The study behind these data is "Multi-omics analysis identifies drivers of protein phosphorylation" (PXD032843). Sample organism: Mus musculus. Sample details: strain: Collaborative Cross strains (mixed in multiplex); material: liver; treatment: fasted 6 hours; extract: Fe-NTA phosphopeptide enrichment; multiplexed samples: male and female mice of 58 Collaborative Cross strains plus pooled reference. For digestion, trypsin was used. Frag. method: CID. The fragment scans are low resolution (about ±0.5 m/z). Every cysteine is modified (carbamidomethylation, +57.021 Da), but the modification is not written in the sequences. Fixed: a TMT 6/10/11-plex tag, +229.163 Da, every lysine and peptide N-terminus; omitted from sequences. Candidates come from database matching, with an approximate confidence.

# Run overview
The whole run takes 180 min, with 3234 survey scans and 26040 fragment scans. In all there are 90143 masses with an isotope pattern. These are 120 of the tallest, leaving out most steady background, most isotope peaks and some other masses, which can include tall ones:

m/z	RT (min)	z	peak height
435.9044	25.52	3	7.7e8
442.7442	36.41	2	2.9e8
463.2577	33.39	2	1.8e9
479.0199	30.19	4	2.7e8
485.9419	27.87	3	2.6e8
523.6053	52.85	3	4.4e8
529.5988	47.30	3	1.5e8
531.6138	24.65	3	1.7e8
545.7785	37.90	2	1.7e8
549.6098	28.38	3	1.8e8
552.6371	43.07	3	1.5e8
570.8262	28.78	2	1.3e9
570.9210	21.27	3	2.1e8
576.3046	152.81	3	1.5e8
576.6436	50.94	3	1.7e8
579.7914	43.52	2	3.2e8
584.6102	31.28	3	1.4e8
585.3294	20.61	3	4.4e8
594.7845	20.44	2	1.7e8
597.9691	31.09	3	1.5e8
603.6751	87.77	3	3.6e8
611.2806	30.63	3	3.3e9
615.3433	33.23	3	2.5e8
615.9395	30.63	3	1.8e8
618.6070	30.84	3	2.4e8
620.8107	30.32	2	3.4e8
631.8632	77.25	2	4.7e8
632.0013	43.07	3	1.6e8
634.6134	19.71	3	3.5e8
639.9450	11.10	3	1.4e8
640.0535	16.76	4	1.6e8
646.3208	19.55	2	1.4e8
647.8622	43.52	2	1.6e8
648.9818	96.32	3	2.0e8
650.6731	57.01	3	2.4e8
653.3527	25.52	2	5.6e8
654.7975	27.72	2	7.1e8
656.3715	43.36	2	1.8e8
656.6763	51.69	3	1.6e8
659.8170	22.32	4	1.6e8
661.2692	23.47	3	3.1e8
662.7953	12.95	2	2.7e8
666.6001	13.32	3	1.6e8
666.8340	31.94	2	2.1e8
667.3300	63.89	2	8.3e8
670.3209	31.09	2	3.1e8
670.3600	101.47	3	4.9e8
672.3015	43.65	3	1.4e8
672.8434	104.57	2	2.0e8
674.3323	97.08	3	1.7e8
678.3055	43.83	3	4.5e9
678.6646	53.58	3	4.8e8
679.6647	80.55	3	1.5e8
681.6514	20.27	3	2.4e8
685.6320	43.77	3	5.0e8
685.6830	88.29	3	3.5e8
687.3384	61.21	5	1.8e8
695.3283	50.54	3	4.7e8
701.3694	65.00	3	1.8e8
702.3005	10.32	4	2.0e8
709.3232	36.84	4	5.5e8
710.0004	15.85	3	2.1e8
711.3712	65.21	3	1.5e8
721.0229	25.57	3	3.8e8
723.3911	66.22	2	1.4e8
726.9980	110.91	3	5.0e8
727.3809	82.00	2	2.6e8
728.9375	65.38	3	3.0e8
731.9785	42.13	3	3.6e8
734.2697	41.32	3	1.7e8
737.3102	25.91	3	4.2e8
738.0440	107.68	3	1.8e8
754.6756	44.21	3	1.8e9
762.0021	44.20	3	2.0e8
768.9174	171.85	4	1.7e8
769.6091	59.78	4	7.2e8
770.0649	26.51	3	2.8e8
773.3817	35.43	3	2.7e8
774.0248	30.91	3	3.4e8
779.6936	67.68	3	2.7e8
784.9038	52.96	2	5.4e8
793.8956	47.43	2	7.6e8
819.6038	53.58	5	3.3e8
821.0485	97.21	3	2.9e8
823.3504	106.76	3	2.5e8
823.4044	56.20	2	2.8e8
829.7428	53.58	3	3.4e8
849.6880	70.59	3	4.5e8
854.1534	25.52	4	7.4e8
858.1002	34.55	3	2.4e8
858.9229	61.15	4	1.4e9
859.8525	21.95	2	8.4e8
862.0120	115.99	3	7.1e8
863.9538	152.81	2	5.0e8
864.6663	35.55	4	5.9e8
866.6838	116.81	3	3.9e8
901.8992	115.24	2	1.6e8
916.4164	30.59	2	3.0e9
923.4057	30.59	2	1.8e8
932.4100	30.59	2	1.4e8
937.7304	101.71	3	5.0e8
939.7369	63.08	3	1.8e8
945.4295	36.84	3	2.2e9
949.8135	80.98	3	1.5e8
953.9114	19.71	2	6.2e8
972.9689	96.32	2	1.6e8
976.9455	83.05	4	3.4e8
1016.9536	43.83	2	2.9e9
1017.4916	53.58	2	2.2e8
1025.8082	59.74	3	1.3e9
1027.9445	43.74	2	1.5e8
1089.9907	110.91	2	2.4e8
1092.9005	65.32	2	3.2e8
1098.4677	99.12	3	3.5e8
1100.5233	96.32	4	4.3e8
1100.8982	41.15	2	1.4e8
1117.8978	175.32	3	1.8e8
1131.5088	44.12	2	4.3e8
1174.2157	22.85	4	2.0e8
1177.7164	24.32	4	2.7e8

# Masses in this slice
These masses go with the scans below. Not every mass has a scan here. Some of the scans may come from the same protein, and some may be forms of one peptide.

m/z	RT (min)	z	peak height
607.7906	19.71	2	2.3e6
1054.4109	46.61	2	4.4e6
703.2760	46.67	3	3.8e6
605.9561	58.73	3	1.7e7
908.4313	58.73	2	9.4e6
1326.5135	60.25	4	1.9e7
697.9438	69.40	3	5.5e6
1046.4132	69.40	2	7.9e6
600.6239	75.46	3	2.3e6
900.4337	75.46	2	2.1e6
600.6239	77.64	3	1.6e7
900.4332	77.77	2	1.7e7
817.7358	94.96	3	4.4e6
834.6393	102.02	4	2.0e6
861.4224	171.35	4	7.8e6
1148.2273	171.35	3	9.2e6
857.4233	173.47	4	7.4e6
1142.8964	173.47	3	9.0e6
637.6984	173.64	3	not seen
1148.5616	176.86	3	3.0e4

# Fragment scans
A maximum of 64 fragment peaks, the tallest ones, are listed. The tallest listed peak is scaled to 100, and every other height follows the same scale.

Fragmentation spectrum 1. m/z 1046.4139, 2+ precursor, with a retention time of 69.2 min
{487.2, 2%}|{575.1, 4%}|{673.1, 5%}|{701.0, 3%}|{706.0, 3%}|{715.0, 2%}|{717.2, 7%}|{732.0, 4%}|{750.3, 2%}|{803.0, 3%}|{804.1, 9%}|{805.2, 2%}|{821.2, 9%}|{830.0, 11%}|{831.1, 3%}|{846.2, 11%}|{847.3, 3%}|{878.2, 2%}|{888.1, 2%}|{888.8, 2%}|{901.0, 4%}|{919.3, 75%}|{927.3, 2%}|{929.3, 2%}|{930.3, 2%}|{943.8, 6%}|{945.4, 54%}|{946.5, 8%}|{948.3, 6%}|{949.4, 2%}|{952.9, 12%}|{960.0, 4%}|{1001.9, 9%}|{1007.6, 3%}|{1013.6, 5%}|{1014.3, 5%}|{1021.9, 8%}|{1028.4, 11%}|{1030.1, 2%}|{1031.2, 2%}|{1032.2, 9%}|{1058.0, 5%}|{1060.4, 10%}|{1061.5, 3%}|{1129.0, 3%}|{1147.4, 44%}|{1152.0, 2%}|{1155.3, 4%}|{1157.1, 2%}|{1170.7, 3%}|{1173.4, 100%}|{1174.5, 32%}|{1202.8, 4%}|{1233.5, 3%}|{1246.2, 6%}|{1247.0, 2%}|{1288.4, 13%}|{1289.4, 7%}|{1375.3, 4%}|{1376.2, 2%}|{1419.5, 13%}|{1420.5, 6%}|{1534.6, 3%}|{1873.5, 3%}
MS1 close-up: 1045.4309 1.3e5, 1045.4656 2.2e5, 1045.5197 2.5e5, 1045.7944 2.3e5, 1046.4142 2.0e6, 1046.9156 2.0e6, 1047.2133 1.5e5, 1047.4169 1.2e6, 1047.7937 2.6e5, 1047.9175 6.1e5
Sequence: AADTEEVDIDMDS(ph)GDEA [0.99]
Protein: Methyl-CpG-binding domain protein 2 (Mbd2, Q9Z2E1)
What each peak is:
m/z 673.1: y6
m/z 804.1: y7
m/z 919.3: y8
m/z 1032.2: y9
m/z 1147.4: y10
m/z 1246.2: y11
m/z 1375.3: y12
m/z 487.2: b3
m/z 717.2: b5
m/z 846.2: b6
m/z 945.4: b7
m/z 1060.4: b8
m/z 1173.4: b9
m/z 1288.4: b10
m/z 1419.5: b11
m/z 1534.6: b12
m/z 1873.5: b15
m/z 575.1: y6-H3PO4
m/z 706.0: y7-H3PO4
m/z 821.2: y8-H3PO4
m/z 1014.3: y9-H2O
m/z 927.3: b7-H2O
m/z 1155.3: b9-H2O
m/z 805.2: y7+i
m/z 847.3: b6+i
m/z 946.5: b7+i
m/z 1061.5: b8+i
m/z 1174.5: b9+i
m/z 1247.0: y11+i
m/z 1289.4: b10+i
m/z 1376.2: y12+i
m/z 1420.5: b11+i

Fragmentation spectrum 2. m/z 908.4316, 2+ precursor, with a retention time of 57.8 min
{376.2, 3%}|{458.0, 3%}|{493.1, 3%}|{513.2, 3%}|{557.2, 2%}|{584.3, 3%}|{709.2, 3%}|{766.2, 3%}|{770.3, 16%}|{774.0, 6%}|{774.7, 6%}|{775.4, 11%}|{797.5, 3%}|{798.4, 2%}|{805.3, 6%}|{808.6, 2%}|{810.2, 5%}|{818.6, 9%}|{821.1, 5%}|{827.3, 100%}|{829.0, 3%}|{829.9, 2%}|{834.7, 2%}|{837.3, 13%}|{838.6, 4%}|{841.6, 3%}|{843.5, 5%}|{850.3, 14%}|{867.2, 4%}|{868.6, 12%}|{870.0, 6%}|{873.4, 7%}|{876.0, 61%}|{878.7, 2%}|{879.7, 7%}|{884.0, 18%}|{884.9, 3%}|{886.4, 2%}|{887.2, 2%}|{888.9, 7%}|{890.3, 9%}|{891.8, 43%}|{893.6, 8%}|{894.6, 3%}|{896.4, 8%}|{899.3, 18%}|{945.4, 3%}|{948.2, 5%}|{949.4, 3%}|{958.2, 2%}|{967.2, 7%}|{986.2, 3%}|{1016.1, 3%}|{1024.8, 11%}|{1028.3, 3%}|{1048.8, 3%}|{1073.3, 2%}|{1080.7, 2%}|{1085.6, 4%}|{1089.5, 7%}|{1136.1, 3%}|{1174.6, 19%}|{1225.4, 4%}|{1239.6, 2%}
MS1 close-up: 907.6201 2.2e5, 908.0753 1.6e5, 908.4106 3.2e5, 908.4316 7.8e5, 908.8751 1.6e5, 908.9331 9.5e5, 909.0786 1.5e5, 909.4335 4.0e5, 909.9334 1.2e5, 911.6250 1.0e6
Sequence: GILAADESVGT(ph)M(ox)GNR [0.85]
Protein: Fructose-bisphosphate aldolase B (Aldob, Q91Y97)
What each peak is:
m/z 493.1: y4
m/z 584.3: b4
m/z 770.3: b6
m/z 1085.6: b9
m/z 1028.3: y9-H2O

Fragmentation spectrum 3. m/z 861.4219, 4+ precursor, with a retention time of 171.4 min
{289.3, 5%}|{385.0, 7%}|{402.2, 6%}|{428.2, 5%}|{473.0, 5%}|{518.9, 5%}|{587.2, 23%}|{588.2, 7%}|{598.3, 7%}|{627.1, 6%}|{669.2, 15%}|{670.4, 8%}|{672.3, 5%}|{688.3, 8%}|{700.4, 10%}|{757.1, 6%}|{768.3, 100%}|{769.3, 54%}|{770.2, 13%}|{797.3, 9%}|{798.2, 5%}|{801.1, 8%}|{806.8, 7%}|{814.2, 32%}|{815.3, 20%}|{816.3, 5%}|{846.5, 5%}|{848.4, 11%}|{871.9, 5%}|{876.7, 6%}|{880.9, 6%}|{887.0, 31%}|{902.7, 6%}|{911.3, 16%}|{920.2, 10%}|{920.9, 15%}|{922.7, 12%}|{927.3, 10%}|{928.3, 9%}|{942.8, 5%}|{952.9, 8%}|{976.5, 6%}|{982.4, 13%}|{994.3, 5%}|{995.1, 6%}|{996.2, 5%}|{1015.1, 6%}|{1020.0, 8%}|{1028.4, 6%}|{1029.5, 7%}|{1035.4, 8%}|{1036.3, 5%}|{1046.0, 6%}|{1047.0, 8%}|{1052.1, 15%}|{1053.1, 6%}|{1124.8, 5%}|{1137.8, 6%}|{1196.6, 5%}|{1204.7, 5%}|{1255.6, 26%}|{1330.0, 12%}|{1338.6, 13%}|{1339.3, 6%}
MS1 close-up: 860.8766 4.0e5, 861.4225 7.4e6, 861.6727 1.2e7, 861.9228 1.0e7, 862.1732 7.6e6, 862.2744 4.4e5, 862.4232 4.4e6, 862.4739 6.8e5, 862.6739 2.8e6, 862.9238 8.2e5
Sequence: TVPAAVPGICFLSGGM(ox)S(ph)EEDATLNLNAINR [0.50]; alternatively TVPAAVPGICFLS(ph)GGM(ox)SEEDATLNLNAINR [0.40]; alternatively TVPAAVPGICFLSGGM(ox)SEEDAT(ph)LNLNAINR [0.10]
The doubt is over which residue is modified.
Protein: Fructose-bisphosphate aldolase B (Aldob, Q91Y97)
What each peak is for the first candidate:
m/z 473.0: y4
m/z 587.2: y5
m/z 700.4: y6
m/z 814.2: y7
m/z 927.3: y8
m/z 1028.4: y9
m/z 994.3: y18²⁺
m/z 1204.7: y21²⁺
m/z 598.3: b4
m/z 669.2: b5
m/z 768.3: b6
m/z 1035.4: b9
m/z 797.3: y7-NH3
m/z 1196.6: y11-H2O
m/z 922.7: y16²⁺ or b8
m/z 588.2: y5+i
m/z 769.3: b6+i
m/z 798.2: y7-NH3+i
m/z 815.3: y7+i
m/z 1036.3: b9+i

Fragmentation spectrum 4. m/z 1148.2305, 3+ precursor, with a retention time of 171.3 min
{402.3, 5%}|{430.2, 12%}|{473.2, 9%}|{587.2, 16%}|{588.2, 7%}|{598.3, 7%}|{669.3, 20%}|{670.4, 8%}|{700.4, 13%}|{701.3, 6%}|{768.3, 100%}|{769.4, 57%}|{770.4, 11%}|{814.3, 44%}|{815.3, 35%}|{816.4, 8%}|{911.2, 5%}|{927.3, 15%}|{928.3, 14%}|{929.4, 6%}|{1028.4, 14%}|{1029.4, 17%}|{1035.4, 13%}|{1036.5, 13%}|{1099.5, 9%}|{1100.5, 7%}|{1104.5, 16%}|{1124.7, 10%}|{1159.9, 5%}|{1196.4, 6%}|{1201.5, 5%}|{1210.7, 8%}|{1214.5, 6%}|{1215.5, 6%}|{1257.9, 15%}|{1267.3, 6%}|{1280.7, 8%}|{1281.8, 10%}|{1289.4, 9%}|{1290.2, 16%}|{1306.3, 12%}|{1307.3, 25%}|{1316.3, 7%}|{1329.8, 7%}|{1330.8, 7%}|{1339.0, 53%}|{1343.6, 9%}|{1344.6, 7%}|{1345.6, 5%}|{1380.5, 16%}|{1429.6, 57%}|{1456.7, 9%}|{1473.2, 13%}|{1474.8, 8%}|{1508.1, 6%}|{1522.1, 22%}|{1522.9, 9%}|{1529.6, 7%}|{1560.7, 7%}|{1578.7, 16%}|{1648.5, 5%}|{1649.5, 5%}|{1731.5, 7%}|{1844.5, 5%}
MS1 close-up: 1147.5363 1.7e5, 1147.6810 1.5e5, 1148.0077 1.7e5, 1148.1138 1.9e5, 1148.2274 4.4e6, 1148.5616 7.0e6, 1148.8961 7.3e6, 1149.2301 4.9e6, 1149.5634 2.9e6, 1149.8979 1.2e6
Sequence: TVPAAVPGICFLSGGM(ox)S(ph)EEDATLNLNAINR [0.50]; alternatively TVPAAVPGICFLS(ph)GGM(ox)SEEDATLNLNAINR [0.45]
The doubt is over which residue is modified.
Protein: Fructose-bisphosphate aldolase B (Aldob, Q91Y97)
What each peak is for the first candidate:
m/z 473.2: y4
m/z 587.2: y5
m/z 700.4: y6
m/z 814.3: y7
m/z 927.3: y8
m/z 1028.4: y9
m/z 1099.5: y10
m/z 1214.5: y11
m/z 1343.6: y12
m/z 1124.7: y20²⁺
m/z 1289.4: y23²⁺
m/z 430.2: b2
m/z 598.3: b4
m/z 669.3: b5
m/z 768.3: b6
m/z 1035.4: b9
m/z 1339.0: y25-H3PO4²⁺
m/z 1306.3: b23-H2O²⁺
m/z 588.2: y5+i
m/z 670.4: b5+i
m/z 701.3: y6+i
m/z 769.4: b6+i
m/z 1100.5: y10+i
m/z 1344.6: y12+i

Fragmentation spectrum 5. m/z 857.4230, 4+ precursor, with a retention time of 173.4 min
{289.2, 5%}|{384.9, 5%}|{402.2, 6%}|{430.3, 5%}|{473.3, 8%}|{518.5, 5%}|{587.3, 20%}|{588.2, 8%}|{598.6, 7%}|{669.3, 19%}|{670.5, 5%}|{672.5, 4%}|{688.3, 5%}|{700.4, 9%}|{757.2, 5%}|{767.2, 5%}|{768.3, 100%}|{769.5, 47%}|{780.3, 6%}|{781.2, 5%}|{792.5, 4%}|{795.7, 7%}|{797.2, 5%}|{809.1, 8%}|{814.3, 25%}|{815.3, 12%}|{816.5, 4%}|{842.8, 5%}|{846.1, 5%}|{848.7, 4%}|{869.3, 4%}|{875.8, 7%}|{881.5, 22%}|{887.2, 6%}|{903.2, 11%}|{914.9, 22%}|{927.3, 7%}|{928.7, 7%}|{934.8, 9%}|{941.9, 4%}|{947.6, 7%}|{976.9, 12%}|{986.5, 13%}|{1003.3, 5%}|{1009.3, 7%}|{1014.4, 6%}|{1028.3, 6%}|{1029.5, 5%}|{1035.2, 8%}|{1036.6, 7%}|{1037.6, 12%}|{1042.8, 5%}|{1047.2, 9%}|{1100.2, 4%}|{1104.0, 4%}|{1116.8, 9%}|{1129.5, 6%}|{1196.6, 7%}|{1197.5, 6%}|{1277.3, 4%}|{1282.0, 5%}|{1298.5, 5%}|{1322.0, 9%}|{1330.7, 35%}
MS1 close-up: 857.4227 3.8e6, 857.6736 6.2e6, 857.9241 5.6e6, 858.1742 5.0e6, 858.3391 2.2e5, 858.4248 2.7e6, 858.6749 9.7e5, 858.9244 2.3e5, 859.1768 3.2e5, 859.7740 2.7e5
Sequence: TVPAAVPGICFLS(ph)GGMSEEDATLNLNAINR [0.80]; alternatively TVPAAVPGICFLSGGMS(ph)EEDATLNLNAINR [0.15]
The doubt is over which residue is modified.
Protein: Fructose-bisphosphate aldolase B (Aldob, Q91Y97)
What each peak is for the first candidate:
m/z 289.2: y2
m/z 473.3: y4
m/z 587.3: y5
m/z 700.4: y6
m/z 814.3: y7
m/z 927.3: y8
m/z 846.1: y15²⁺
m/z 903.2: y17²⁺
m/z 986.5: y18²⁺
m/z 1116.8: y20²⁺
m/z 430.3: b2
m/z 669.3: b5
m/z 768.3: b6
m/z 934.8: b16²⁺
m/z 588.2: y5+i
m/z 670.5: b5+i
m/z 769.5: b6+i
m/z 815.3: y7+i

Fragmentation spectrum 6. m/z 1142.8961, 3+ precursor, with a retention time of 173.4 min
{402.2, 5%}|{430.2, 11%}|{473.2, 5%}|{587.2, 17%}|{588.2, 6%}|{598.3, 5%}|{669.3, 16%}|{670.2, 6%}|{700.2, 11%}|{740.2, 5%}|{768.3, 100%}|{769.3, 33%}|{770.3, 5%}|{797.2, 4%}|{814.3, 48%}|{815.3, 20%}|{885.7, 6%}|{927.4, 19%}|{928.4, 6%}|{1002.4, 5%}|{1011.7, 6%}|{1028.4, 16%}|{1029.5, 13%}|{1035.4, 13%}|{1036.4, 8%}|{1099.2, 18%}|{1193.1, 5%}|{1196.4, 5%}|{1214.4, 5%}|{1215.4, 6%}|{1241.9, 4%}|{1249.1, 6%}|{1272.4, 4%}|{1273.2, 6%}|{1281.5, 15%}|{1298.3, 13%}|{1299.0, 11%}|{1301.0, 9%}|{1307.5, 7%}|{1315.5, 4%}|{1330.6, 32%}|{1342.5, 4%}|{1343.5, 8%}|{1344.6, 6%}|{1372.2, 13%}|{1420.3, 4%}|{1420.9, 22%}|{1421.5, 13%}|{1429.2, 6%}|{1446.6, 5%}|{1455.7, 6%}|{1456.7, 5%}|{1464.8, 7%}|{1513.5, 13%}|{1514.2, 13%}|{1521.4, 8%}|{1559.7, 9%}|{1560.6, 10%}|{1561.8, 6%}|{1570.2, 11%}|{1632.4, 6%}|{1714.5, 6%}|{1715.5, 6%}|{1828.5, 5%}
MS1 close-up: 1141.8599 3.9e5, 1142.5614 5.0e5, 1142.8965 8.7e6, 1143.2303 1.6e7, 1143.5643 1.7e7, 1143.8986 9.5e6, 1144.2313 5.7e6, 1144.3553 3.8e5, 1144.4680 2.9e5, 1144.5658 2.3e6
Sequence: TVPAAVPGICFLS(ph)GGMSEEDATLNLNAINR [0.75]; alternatively TVPAAVPGICFLSGGMS(ph)EEDATLNLNAINR [0.25]
The doubt is over which residue is modified.
Protein: Fructose-bisphosphate aldolase B (Aldob, Q91Y97)
What each peak is for the first candidate:
m/z 473.2: y4
m/z 587.2: y5
m/z 700.2: y6
m/z 814.3: y7
m/z 927.4: y8
m/z 1028.4: y9
m/z 1214.4: y11
m/z 1343.5: y12
m/z 1559.7: y14
m/z 1281.5: y23²⁺
m/z 430.2: b2
m/z 598.3: b4
m/z 669.3: b5
m/z 768.3: b6
m/z 1035.4: b9
m/z 1342.5: b11
m/z 1455.7: b12
m/z 1420.9: b25²⁺
m/z 1513.5: b27²⁺
m/z 1570.2: b28²⁺
m/z 797.2: y7-NH3
m/z 1272.4: y23-H2O²⁺
m/z 1315.5: b24-H3PO4²⁺
m/z 1560.6: b28-H2O²⁺
m/z 1330.6: y24²⁺ or y25-H3PO4²⁺
m/z 588.2: y5+i
m/z 670.2: b5+i
m/z 769.3: b6+i
m/z 815.3: y7+i
m/z 928.4: y8+i
m/z 1029.5: y9+i
m/z 1036.4: b9+i
m/z 1344.6: y12+i
m/z 1456.7: b12+i

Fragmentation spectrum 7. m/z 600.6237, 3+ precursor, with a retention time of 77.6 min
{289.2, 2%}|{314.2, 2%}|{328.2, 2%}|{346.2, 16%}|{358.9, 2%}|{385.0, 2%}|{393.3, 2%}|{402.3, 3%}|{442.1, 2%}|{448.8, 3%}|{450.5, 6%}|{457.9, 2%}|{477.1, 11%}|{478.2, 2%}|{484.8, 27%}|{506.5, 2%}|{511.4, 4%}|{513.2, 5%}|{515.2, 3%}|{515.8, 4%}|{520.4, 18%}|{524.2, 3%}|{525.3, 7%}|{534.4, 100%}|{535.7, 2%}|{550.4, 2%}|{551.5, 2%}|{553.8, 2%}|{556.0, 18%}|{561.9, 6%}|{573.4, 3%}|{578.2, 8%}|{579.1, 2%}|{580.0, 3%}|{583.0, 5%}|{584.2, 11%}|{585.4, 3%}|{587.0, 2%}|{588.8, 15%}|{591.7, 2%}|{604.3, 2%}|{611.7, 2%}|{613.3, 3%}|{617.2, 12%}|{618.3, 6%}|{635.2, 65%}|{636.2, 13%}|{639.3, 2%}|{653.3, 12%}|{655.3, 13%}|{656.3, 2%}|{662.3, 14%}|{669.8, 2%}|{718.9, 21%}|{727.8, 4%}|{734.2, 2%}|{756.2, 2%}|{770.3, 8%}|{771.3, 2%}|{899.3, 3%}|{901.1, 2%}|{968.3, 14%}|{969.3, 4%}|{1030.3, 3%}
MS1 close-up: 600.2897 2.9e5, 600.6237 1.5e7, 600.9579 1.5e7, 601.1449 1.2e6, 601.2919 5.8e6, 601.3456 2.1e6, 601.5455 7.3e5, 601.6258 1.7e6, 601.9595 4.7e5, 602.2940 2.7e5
Against scan 2, this peptide measures about 16.00 Da lighter. The peaks in common include that scan's b4 and b6. Shifted by that mass: scan 2's y4 to 477.1.
Sequence: GILAADES(ph)VGTMGNR [0.99]
Protein: Fructose-bisphosphate aldolase B (Aldob, Q91Y97)
What each peak is:
m/z 346.2: y3
m/z 477.1: y4
m/z 578.2: y5
m/z 635.2: y6
m/z 734.2: y7
m/z 901.1: y8
m/z 1030.3: y9
m/z 515.8: y9²⁺
m/z 513.2: b3
m/z 584.2: b4
m/z 655.3: b5
m/z 770.3: b6
m/z 899.3: b7
m/z 611.7: b10²⁺
m/z 662.3: b11²⁺
m/z 727.8: b12²⁺
m/z 617.2: y6-H2O
m/z 402.3: y8-H3PO4²⁺
m/z 524.2: y10-H3PO4²⁺
m/z 484.8: b8-H3PO4²⁺
m/z 534.4: b9-H3PO4²⁺
m/z 613.3: b11-H3PO4²⁺
m/z 653.3: b11-H2O²⁺
m/z 718.9: b12-H2O²⁺
m/z 478.2: y4+i
m/z 579.1: y5+i
m/z 618.3: y6-H2O+i
m/z 636.2: y6+i
m/z 656.3: b5+i
m/z 771.3: b6+i

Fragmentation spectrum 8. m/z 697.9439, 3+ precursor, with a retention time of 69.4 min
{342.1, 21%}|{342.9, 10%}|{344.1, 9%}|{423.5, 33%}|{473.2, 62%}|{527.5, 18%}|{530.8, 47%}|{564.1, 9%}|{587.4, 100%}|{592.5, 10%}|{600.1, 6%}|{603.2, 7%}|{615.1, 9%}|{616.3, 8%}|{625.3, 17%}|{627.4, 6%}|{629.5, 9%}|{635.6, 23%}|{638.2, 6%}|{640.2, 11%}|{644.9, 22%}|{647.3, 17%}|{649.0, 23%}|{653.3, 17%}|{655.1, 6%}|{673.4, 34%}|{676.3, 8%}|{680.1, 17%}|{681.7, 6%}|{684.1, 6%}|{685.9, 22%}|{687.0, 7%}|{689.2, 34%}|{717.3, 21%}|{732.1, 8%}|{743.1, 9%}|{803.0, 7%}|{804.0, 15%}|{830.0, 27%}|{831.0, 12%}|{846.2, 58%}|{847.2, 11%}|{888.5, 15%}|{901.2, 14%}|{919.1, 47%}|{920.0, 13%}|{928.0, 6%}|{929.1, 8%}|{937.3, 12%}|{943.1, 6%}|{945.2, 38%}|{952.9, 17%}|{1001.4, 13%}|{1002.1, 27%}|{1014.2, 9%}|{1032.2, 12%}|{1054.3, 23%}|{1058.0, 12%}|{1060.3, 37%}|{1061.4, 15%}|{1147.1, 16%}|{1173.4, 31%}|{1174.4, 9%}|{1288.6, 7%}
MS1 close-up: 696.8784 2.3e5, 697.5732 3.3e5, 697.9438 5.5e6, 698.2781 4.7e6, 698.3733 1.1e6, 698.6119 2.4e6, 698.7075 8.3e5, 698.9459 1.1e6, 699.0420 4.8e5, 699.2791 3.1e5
The same neutral mass as scan 1, in a different charge state and at about the same time. Recurring here: scan 1's b7, b8, b9, b10, y7, y8, y9 and y10.
Sequence: AADTEEVDIDMDS(ph)GDEA [0.90]
Protein: Methyl-CpG-binding domain protein 2 (Mbd2, Q9Z2E1)
What each peak is:
m/z 804.0: y7
m/z 919.1: y8
m/z 1032.2: y9
m/z 1147.1: y10
m/z 717.3: b5
m/z 846.2: b6
m/z 423.5: b6²⁺
m/z 945.2: b7
m/z 473.2: b7²⁺
m/z 1060.3: b8
m/z 530.8: b8²⁺
m/z 1173.4: b9
m/z 587.4: b9²⁺
m/z 1288.6: b10
m/z 644.9: b10²⁺
m/z 937.3: b15²⁺
m/z 655.1: y6-H2O
m/z 635.6: b10-H2O²⁺
m/z 888.5: b15-H3PO4²⁺
m/z 952.9: b16-H3PO4²⁺
m/z 689.2: a5
m/z 847.2: b6+i
m/z 920.0: y8+i
m/z 1061.4: b8+i
m/z 1174.4: b9+i

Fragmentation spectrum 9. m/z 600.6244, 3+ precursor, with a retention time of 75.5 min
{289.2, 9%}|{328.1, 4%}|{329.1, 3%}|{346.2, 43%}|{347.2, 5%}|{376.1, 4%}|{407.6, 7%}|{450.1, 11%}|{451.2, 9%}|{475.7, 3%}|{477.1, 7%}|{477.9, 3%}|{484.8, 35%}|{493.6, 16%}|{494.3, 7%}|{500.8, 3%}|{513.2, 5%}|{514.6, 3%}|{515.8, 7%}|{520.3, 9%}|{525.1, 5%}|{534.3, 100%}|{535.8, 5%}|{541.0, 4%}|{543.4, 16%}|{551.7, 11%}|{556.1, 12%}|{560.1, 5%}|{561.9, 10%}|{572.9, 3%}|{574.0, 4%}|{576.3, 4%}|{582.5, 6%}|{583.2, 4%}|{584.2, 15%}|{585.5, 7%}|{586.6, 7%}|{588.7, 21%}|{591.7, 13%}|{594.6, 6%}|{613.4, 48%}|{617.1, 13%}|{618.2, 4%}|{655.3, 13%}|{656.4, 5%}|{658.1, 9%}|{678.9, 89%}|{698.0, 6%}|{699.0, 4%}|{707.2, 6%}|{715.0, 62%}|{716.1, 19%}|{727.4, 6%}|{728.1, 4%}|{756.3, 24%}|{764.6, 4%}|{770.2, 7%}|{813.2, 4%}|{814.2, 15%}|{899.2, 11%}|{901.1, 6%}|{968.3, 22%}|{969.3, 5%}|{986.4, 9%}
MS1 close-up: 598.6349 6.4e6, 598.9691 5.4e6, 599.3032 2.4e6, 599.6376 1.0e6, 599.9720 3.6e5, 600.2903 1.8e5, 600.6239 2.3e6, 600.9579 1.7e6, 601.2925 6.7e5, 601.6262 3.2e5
The same precursor as scan 7, but 2 min earlier. A modification may sit on another residue here, which would move the fragments between the two sites. Recurring here: that scan's b4, b5, b6, b7, y3, y4, y8 and y9²⁺.
Sequence: GILAADESVGT(ph)MGNR [0.99]
Protein: Fructose-bisphosphate aldolase B (Aldob, Q91Y97)
What each peak is:
m/z 289.2: y2
m/z 346.2: y3
m/z 477.1: y4
m/z 658.1: y5
m/z 715.0: y6
m/z 814.2: y7
m/z 407.6: y7²⁺
m/z 901.1: y8
m/z 515.8: y9²⁺
m/z 513.2: b3
m/z 584.2: b4
m/z 655.3: b5
m/z 770.2: b6
m/z 899.2: b7
m/z 450.1: b7²⁺
m/z 986.4: b8
m/z 493.6: b8²⁺
m/z 543.4: b9²⁺
m/z 756.3: b13²⁺
m/z 560.1: y5-H3PO4
m/z 617.1: y6-H3PO4
m/z 968.3: b8-H2O
m/z 484.8: b8-H2O²⁺
m/z 534.3: b9-H2O²⁺
m/z 613.4: b11-H3PO4²⁺
m/z 678.9: b12-H3PO4²⁺
m/z 707.2: b13-H3PO4²⁺
m/z 618.2: y6-H3PO4+i
m/z 656.4: b5+i
m/z 716.1: y6+i
m/z 969.3: b8-H2O+i

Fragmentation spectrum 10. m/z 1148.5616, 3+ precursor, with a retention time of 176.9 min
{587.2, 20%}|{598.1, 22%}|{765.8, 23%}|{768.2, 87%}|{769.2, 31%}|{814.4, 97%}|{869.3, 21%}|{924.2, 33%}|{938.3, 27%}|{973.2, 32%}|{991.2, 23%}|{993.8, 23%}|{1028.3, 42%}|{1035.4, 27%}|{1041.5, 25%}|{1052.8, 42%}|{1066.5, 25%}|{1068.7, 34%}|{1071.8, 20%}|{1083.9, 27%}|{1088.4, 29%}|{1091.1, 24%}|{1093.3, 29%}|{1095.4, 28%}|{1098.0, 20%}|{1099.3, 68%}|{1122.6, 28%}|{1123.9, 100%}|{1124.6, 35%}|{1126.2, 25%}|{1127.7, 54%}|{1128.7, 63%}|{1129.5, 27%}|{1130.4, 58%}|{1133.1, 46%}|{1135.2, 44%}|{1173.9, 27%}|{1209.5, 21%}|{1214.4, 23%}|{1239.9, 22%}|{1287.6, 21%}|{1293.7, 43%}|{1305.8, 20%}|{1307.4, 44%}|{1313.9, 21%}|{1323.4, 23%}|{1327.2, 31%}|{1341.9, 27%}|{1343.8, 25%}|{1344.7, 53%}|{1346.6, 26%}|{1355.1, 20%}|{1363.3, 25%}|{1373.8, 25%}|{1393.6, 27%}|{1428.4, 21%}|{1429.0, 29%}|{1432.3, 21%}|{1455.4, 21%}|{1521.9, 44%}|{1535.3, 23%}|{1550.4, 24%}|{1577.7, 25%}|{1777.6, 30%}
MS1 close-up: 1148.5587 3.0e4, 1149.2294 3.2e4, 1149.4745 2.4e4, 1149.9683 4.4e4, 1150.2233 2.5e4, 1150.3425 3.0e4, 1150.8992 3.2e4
Sequence: TVPAAVPGICFLS(ph)GGM(ox)SEEDATLNLNAINR as its M+1 isotope [0.45]; alternatively TVPAAVPGICFLSGGM(ox)S(ph)EEDATLNLNAINR as its M+1 isotope [0.40]
The doubt is over which residue is modified.
Protein: Fructose-bisphosphate aldolase B (Aldob, Q91Y97)
What each peak is for the first candidate:
m/z 587.2: y5
m/z 814.4: y7
m/z 1028.3: y9
m/z 1099.3: y10
m/z 1214.4: y11
m/z 1124.6: y20²⁺
m/z 598.1: b4
m/z 768.2: b6
m/z 1035.4: b9
m/z 869.3: b15²⁺
m/z 1429.0: b25²⁺
m/z 1577.7: b28²⁺
m/z 1041.5: b18-H2O²⁺
m/z 1209.5: b22-H3PO4²⁺
m/z 1323.4: b24-H3PO4²⁺
m/z 1455.4: b12 or y13-NH3
m/z 769.2: b6+i

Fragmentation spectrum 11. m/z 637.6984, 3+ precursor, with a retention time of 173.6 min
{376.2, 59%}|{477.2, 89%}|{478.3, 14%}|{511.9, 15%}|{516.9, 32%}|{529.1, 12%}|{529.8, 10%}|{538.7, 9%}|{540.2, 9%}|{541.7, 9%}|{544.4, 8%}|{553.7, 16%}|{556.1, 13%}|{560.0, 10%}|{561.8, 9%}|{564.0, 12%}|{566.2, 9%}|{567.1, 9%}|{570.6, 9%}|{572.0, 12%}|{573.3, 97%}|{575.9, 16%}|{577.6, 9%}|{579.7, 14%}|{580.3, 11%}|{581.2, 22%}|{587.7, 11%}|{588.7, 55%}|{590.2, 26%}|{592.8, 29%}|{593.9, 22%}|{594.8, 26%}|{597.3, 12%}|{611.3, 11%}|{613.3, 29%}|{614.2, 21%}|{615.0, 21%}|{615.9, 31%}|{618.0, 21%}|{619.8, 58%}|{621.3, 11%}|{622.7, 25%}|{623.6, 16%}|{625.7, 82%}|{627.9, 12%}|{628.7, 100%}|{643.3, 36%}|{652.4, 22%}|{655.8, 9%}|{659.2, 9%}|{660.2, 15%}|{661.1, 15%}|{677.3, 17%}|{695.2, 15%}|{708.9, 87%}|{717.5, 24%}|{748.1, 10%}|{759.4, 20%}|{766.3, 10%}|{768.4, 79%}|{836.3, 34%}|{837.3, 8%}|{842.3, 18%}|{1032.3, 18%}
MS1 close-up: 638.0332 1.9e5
Sequence: IS(ph)VGGLPVLASMTK [0.99]
Protein: Soluble calcium-activated nucleotidase 1 (Cant1, Q8VCF1)
What each peak is:
m/z 376.2: y1
m/z 477.2: y2
m/z 695.2: y4
m/z 766.3: y5
m/z 594.8: y9²⁺
m/z 836.3: b6
m/z 516.9: b8²⁺
m/z 573.3: b9²⁺
m/z 768.4: b13²⁺
m/z 677.3: y4-H2O
m/z 560.0: b10-H3PO4²⁺
m/z 708.9: b12-H2O²⁺
m/z 581.2: a3
m/z 652.4: b11²⁺ or y11²⁺
m/z 478.3: y2+i
m/z 837.3: b6+i

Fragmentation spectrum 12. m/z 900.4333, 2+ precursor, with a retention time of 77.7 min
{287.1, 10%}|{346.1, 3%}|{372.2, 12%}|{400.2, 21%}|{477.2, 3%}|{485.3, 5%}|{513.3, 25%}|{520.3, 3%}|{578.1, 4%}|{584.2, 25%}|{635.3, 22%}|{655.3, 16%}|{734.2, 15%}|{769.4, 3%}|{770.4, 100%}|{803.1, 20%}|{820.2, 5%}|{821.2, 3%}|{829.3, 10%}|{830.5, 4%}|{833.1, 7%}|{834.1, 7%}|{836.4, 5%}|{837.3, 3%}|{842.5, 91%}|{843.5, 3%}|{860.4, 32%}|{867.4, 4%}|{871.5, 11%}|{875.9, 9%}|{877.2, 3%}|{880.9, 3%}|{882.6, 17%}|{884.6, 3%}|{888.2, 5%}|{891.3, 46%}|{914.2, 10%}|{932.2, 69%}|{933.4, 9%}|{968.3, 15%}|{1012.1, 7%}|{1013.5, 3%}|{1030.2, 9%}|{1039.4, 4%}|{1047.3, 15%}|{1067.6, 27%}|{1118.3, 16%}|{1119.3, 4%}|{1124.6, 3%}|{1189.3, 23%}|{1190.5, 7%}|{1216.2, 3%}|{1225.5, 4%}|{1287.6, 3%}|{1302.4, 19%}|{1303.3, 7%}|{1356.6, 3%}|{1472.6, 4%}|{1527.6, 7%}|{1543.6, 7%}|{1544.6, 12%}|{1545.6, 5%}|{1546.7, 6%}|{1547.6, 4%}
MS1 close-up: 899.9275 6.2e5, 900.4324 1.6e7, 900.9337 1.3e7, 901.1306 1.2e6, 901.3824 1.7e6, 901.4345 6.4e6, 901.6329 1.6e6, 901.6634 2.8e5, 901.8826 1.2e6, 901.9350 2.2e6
Same neutral mass as scan 9, at another charge, but 2 min later. A modification may sit on another residue here, which would move the fragments between the two sites. Recurring here: scan 9's b3, b4, b5, b6, y3 and y4.
Sequence: GILAADES(ph)VGTMGNR [0.99]
Protein: Fructose-bisphosphate aldolase B (Aldob, Q91Y97)
What each peak is:
m/z 346.1: y3
m/z 477.2: y4
m/z 578.1: y5
m/z 635.3: y6
m/z 734.2: y7
m/z 1030.2: y9
m/z 1287.6: y12
m/z 287.1: b1
m/z 400.2: b2
m/z 513.3: b3
m/z 584.2: b4
m/z 655.3: b5
m/z 770.4: b6
m/z 803.1: y8-H3PO4
m/z 932.2: y9-H3PO4
m/z 1047.3: y10-H3PO4
m/z 1118.3: y11-H3PO4
m/z 1189.3: y12-H3PO4
m/z 1302.4: y13-H3PO4
m/z 968.3: b8-H3PO4
m/z 1067.6: b9-H3PO4
m/z 1124.6: b10-H3PO4
m/z 1225.5: b11-H3PO4
m/z 1356.6: b12-H3PO4
m/z 1527.6: b14-H3PO4
m/z 372.2: a2
m/z 485.3: a3
m/z 871.5: a7
m/z 891.3: precursor-H2O²⁺
m/z 933.4: y9-H3PO4+i
m/z 1119.3: y11-H3PO4+i
m/z 1303.3: y13-H3PO4+i

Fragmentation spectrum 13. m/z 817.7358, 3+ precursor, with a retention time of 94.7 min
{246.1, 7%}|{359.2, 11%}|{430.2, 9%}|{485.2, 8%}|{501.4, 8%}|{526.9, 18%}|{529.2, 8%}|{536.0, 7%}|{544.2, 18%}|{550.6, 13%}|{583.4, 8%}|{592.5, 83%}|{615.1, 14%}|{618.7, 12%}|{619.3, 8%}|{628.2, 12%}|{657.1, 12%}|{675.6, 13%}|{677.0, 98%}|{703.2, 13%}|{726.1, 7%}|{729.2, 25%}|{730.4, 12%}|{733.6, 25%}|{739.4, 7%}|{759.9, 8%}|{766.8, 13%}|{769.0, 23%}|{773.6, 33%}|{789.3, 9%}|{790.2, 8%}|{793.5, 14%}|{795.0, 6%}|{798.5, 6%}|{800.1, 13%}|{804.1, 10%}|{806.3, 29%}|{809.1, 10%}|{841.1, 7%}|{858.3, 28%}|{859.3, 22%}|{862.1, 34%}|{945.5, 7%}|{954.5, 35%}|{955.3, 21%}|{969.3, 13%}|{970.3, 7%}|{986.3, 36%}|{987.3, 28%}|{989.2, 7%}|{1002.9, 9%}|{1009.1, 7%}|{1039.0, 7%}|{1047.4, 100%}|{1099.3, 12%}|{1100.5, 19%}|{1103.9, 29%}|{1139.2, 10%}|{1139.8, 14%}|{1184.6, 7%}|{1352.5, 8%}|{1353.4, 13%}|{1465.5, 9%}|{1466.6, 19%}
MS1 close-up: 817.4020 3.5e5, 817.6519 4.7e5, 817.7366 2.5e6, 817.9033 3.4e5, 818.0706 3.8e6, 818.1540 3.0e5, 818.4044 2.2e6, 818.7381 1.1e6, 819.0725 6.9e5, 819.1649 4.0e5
Sequence: IADQCPSS(ph)LAIQENANALAR [0.80]; alternatively IADQCPS(ph)SLAIQENANALAR [0.20]
The doubt is over which residue is modified.
Protein: Fructose-bisphosphate aldolase B (Aldob, Q91Y97)
What each peak is for the first candidate:
m/z 246.1: y2
m/z 359.2: y3
m/z 430.2: y4
m/z 544.2: y5
m/z 615.1: y6
m/z 729.2: y7
m/z 858.3: y8
m/z 986.3: y9
m/z 1099.3: y10
m/z 550.6: y10²⁺
m/z 726.1: y13²⁺
m/z 529.2: b3
m/z 657.1: b4
m/z 1352.5: b10
m/z 1465.5: b11
m/z 733.6: b11²⁺
m/z 862.1: b13²⁺
m/z 954.5: b15²⁺
m/z 1047.4: b17²⁺
m/z 1103.9: b18²⁺
m/z 1139.2: b19²⁺
m/z 969.3: y9-NH3
m/z 628.2: b10-H3PO4²⁺
m/z 945.5: b15-H2O²⁺
m/z 789.3: a5
m/z 677.0: b10²⁺ or y13-H3PO4²⁺
m/z 769.0: y15-H3PO4²⁺ or y14²⁺
m/z 730.4: y7+i
m/z 987.3: y9+i

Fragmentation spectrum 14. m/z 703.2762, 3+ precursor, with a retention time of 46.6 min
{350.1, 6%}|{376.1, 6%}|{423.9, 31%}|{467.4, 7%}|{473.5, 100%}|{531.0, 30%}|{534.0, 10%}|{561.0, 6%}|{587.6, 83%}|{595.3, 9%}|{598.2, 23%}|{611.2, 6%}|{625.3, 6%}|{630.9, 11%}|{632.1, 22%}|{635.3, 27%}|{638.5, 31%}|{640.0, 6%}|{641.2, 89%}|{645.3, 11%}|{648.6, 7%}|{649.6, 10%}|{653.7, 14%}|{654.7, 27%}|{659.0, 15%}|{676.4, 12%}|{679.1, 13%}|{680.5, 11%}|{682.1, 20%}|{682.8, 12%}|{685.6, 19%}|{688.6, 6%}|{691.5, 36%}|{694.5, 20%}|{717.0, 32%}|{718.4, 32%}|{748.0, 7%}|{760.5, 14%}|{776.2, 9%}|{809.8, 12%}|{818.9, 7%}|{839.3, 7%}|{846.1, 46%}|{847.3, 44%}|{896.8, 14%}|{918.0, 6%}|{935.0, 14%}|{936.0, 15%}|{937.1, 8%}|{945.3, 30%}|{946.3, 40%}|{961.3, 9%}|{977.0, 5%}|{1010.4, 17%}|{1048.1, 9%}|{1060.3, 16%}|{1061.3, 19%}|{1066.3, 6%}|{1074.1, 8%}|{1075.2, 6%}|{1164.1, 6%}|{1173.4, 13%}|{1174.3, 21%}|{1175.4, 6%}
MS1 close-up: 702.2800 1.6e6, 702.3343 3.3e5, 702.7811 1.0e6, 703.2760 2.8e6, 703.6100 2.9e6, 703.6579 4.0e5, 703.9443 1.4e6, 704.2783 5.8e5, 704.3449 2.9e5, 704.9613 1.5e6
Compared with scan 1, the neutral mass is about 15.99 Da heavier. The peaks in common include scan 1's b5, b6, b8 and b9. Shifted by that mass: scan 1's y8 to 935.0, y9 to 1048.1.
Sequence: AADTEEVDIDM(ox)DS(ph)GDEA [0.90]
Protein: Methyl-CpG-binding domain protein 2 (Mbd2, Q9Z2E1)
What each peak is:
m/z 935.0: y8
m/z 1048.1: y9
m/z 717.0: b5
m/z 846.1: b6
m/z 1060.3: b8
m/z 531.0: b8²⁺
m/z 1173.4: b9
m/z 587.6: b9²⁺
m/z 718.4: b11²⁺
m/z 776.2: b12²⁺
m/z 945.3: b7 or b15²⁺

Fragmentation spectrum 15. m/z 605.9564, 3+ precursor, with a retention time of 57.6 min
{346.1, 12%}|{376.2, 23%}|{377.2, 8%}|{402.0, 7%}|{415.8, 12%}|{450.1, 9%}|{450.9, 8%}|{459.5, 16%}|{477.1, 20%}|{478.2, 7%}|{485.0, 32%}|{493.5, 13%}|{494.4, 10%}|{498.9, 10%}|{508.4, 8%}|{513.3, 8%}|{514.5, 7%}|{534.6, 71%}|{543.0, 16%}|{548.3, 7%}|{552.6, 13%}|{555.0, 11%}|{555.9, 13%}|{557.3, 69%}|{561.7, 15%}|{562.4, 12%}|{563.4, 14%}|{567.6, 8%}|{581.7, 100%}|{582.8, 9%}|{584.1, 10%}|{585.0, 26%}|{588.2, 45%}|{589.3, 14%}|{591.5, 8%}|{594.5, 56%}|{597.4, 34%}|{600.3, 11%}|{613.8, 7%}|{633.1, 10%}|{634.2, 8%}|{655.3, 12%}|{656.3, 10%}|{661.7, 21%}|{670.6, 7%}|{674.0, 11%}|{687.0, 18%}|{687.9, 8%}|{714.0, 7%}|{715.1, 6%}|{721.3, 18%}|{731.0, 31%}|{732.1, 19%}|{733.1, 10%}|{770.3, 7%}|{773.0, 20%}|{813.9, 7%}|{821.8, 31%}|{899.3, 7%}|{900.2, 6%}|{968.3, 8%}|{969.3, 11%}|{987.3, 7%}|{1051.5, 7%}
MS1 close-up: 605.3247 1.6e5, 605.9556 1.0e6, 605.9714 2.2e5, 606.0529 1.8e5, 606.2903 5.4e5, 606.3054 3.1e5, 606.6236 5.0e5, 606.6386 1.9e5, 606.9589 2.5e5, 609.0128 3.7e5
Against scan 12, the neutral mass is about 16.00 Da heavier. Shared peaks include scan 12's b3, b5, b6 and y3.
Sequence: GILAADESVGT(ph)M(ox)GNR [0.75]; alternatively GILAADES(ph)VGTM(ox)GNR [0.25]
The doubt is over which residue is modified.
Protein: Fructose-bisphosphate aldolase B (Aldob, Q91Y97)
What each peak is for the first candidate:
m/z 346.1: y3
m/z 731.0: y6
m/z 415.8: y7²⁺
m/z 459.5: y8²⁺
m/z 581.7: y10²⁺
m/z 513.3: b3
m/z 655.3: b5
m/z 770.3: b6
m/z 821.8: b14²⁺
m/z 485.0: b8-H2O²⁺
m/z 534.6: b9-H2O²⁺
m/z 687.0: b12-H3PO4²⁺
m/z 450.1: b7²⁺ or y8-H2O²⁺
m/z 600.3: precursor-H2O³⁺
m/z 732.1: y6+i

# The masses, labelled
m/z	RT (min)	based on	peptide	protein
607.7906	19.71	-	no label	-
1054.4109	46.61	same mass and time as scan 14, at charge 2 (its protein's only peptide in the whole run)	AADTEEVDIDM(ox)DS(ph)GDEA	Mbd2 (rests on one peptide)
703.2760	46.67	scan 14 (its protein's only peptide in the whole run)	AADTEEVDIDM(ox)DS(ph)GDEA	Mbd2 (rests on one peptide)
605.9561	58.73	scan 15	GILAADESVGT(ph)M(ox)GNR (site uncertain)	Aldob
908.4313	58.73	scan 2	GILAADESVGT(ph)M(ox)GNR	Aldob
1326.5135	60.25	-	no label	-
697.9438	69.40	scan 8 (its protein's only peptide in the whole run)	AADTEEVDIDMDS(ph)GDEA	Mbd2 (rests on one peptide)
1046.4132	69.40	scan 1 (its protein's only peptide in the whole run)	AADTEEVDIDMDS(ph)GDEA	Mbd2 (rests on one peptide)
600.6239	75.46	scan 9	GILAADESVGT(ph)MGNR	Aldob
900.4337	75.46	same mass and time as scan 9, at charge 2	GILAADESVGT(ph)MGNR	Aldob
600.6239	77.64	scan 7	GILAADES(ph)VGTMGNR	Aldob
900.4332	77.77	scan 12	GILAADES(ph)VGTMGNR	Aldob
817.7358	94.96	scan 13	IADQCPSS(ph)LAIQENANALAR (site uncertain)	Aldob
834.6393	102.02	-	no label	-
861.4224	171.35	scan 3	TVPAAVPGICFLSGGM(ox)S(ph)EEDATLNLNAINR (site uncertain)	Aldob
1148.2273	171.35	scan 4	TVPAAVPGICFLSGGM(ox)S(ph)EEDATLNLNAINR (site uncertain)	Aldob
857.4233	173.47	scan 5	TVPAAVPGICFLS(ph)GGMSEEDATLNLNAINR (site uncertain)	Aldob
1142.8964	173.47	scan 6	TVPAAVPGICFLS(ph)GGMSEEDATLNLNAINR (site uncertain)	Aldob
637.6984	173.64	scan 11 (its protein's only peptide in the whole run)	IS(ph)VGGLPVLASMTK	Cant1 (rests on one peptide)
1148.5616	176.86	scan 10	TVPAAVPGICFLS(ph)GGM(ox)SEEDATLNLNAINR as its M+1 isotope (site uncertain)	Aldob

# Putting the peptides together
- Scans 2, 3, 4, 5, 6, 7, 9, 10, 12, 13 and 15: 3 peptides of Fructose-bisphosphate aldolase B (Aldob, Q91Y97). These scans cover residues 29-43, 154-173 and 260-289 of its 364 residues.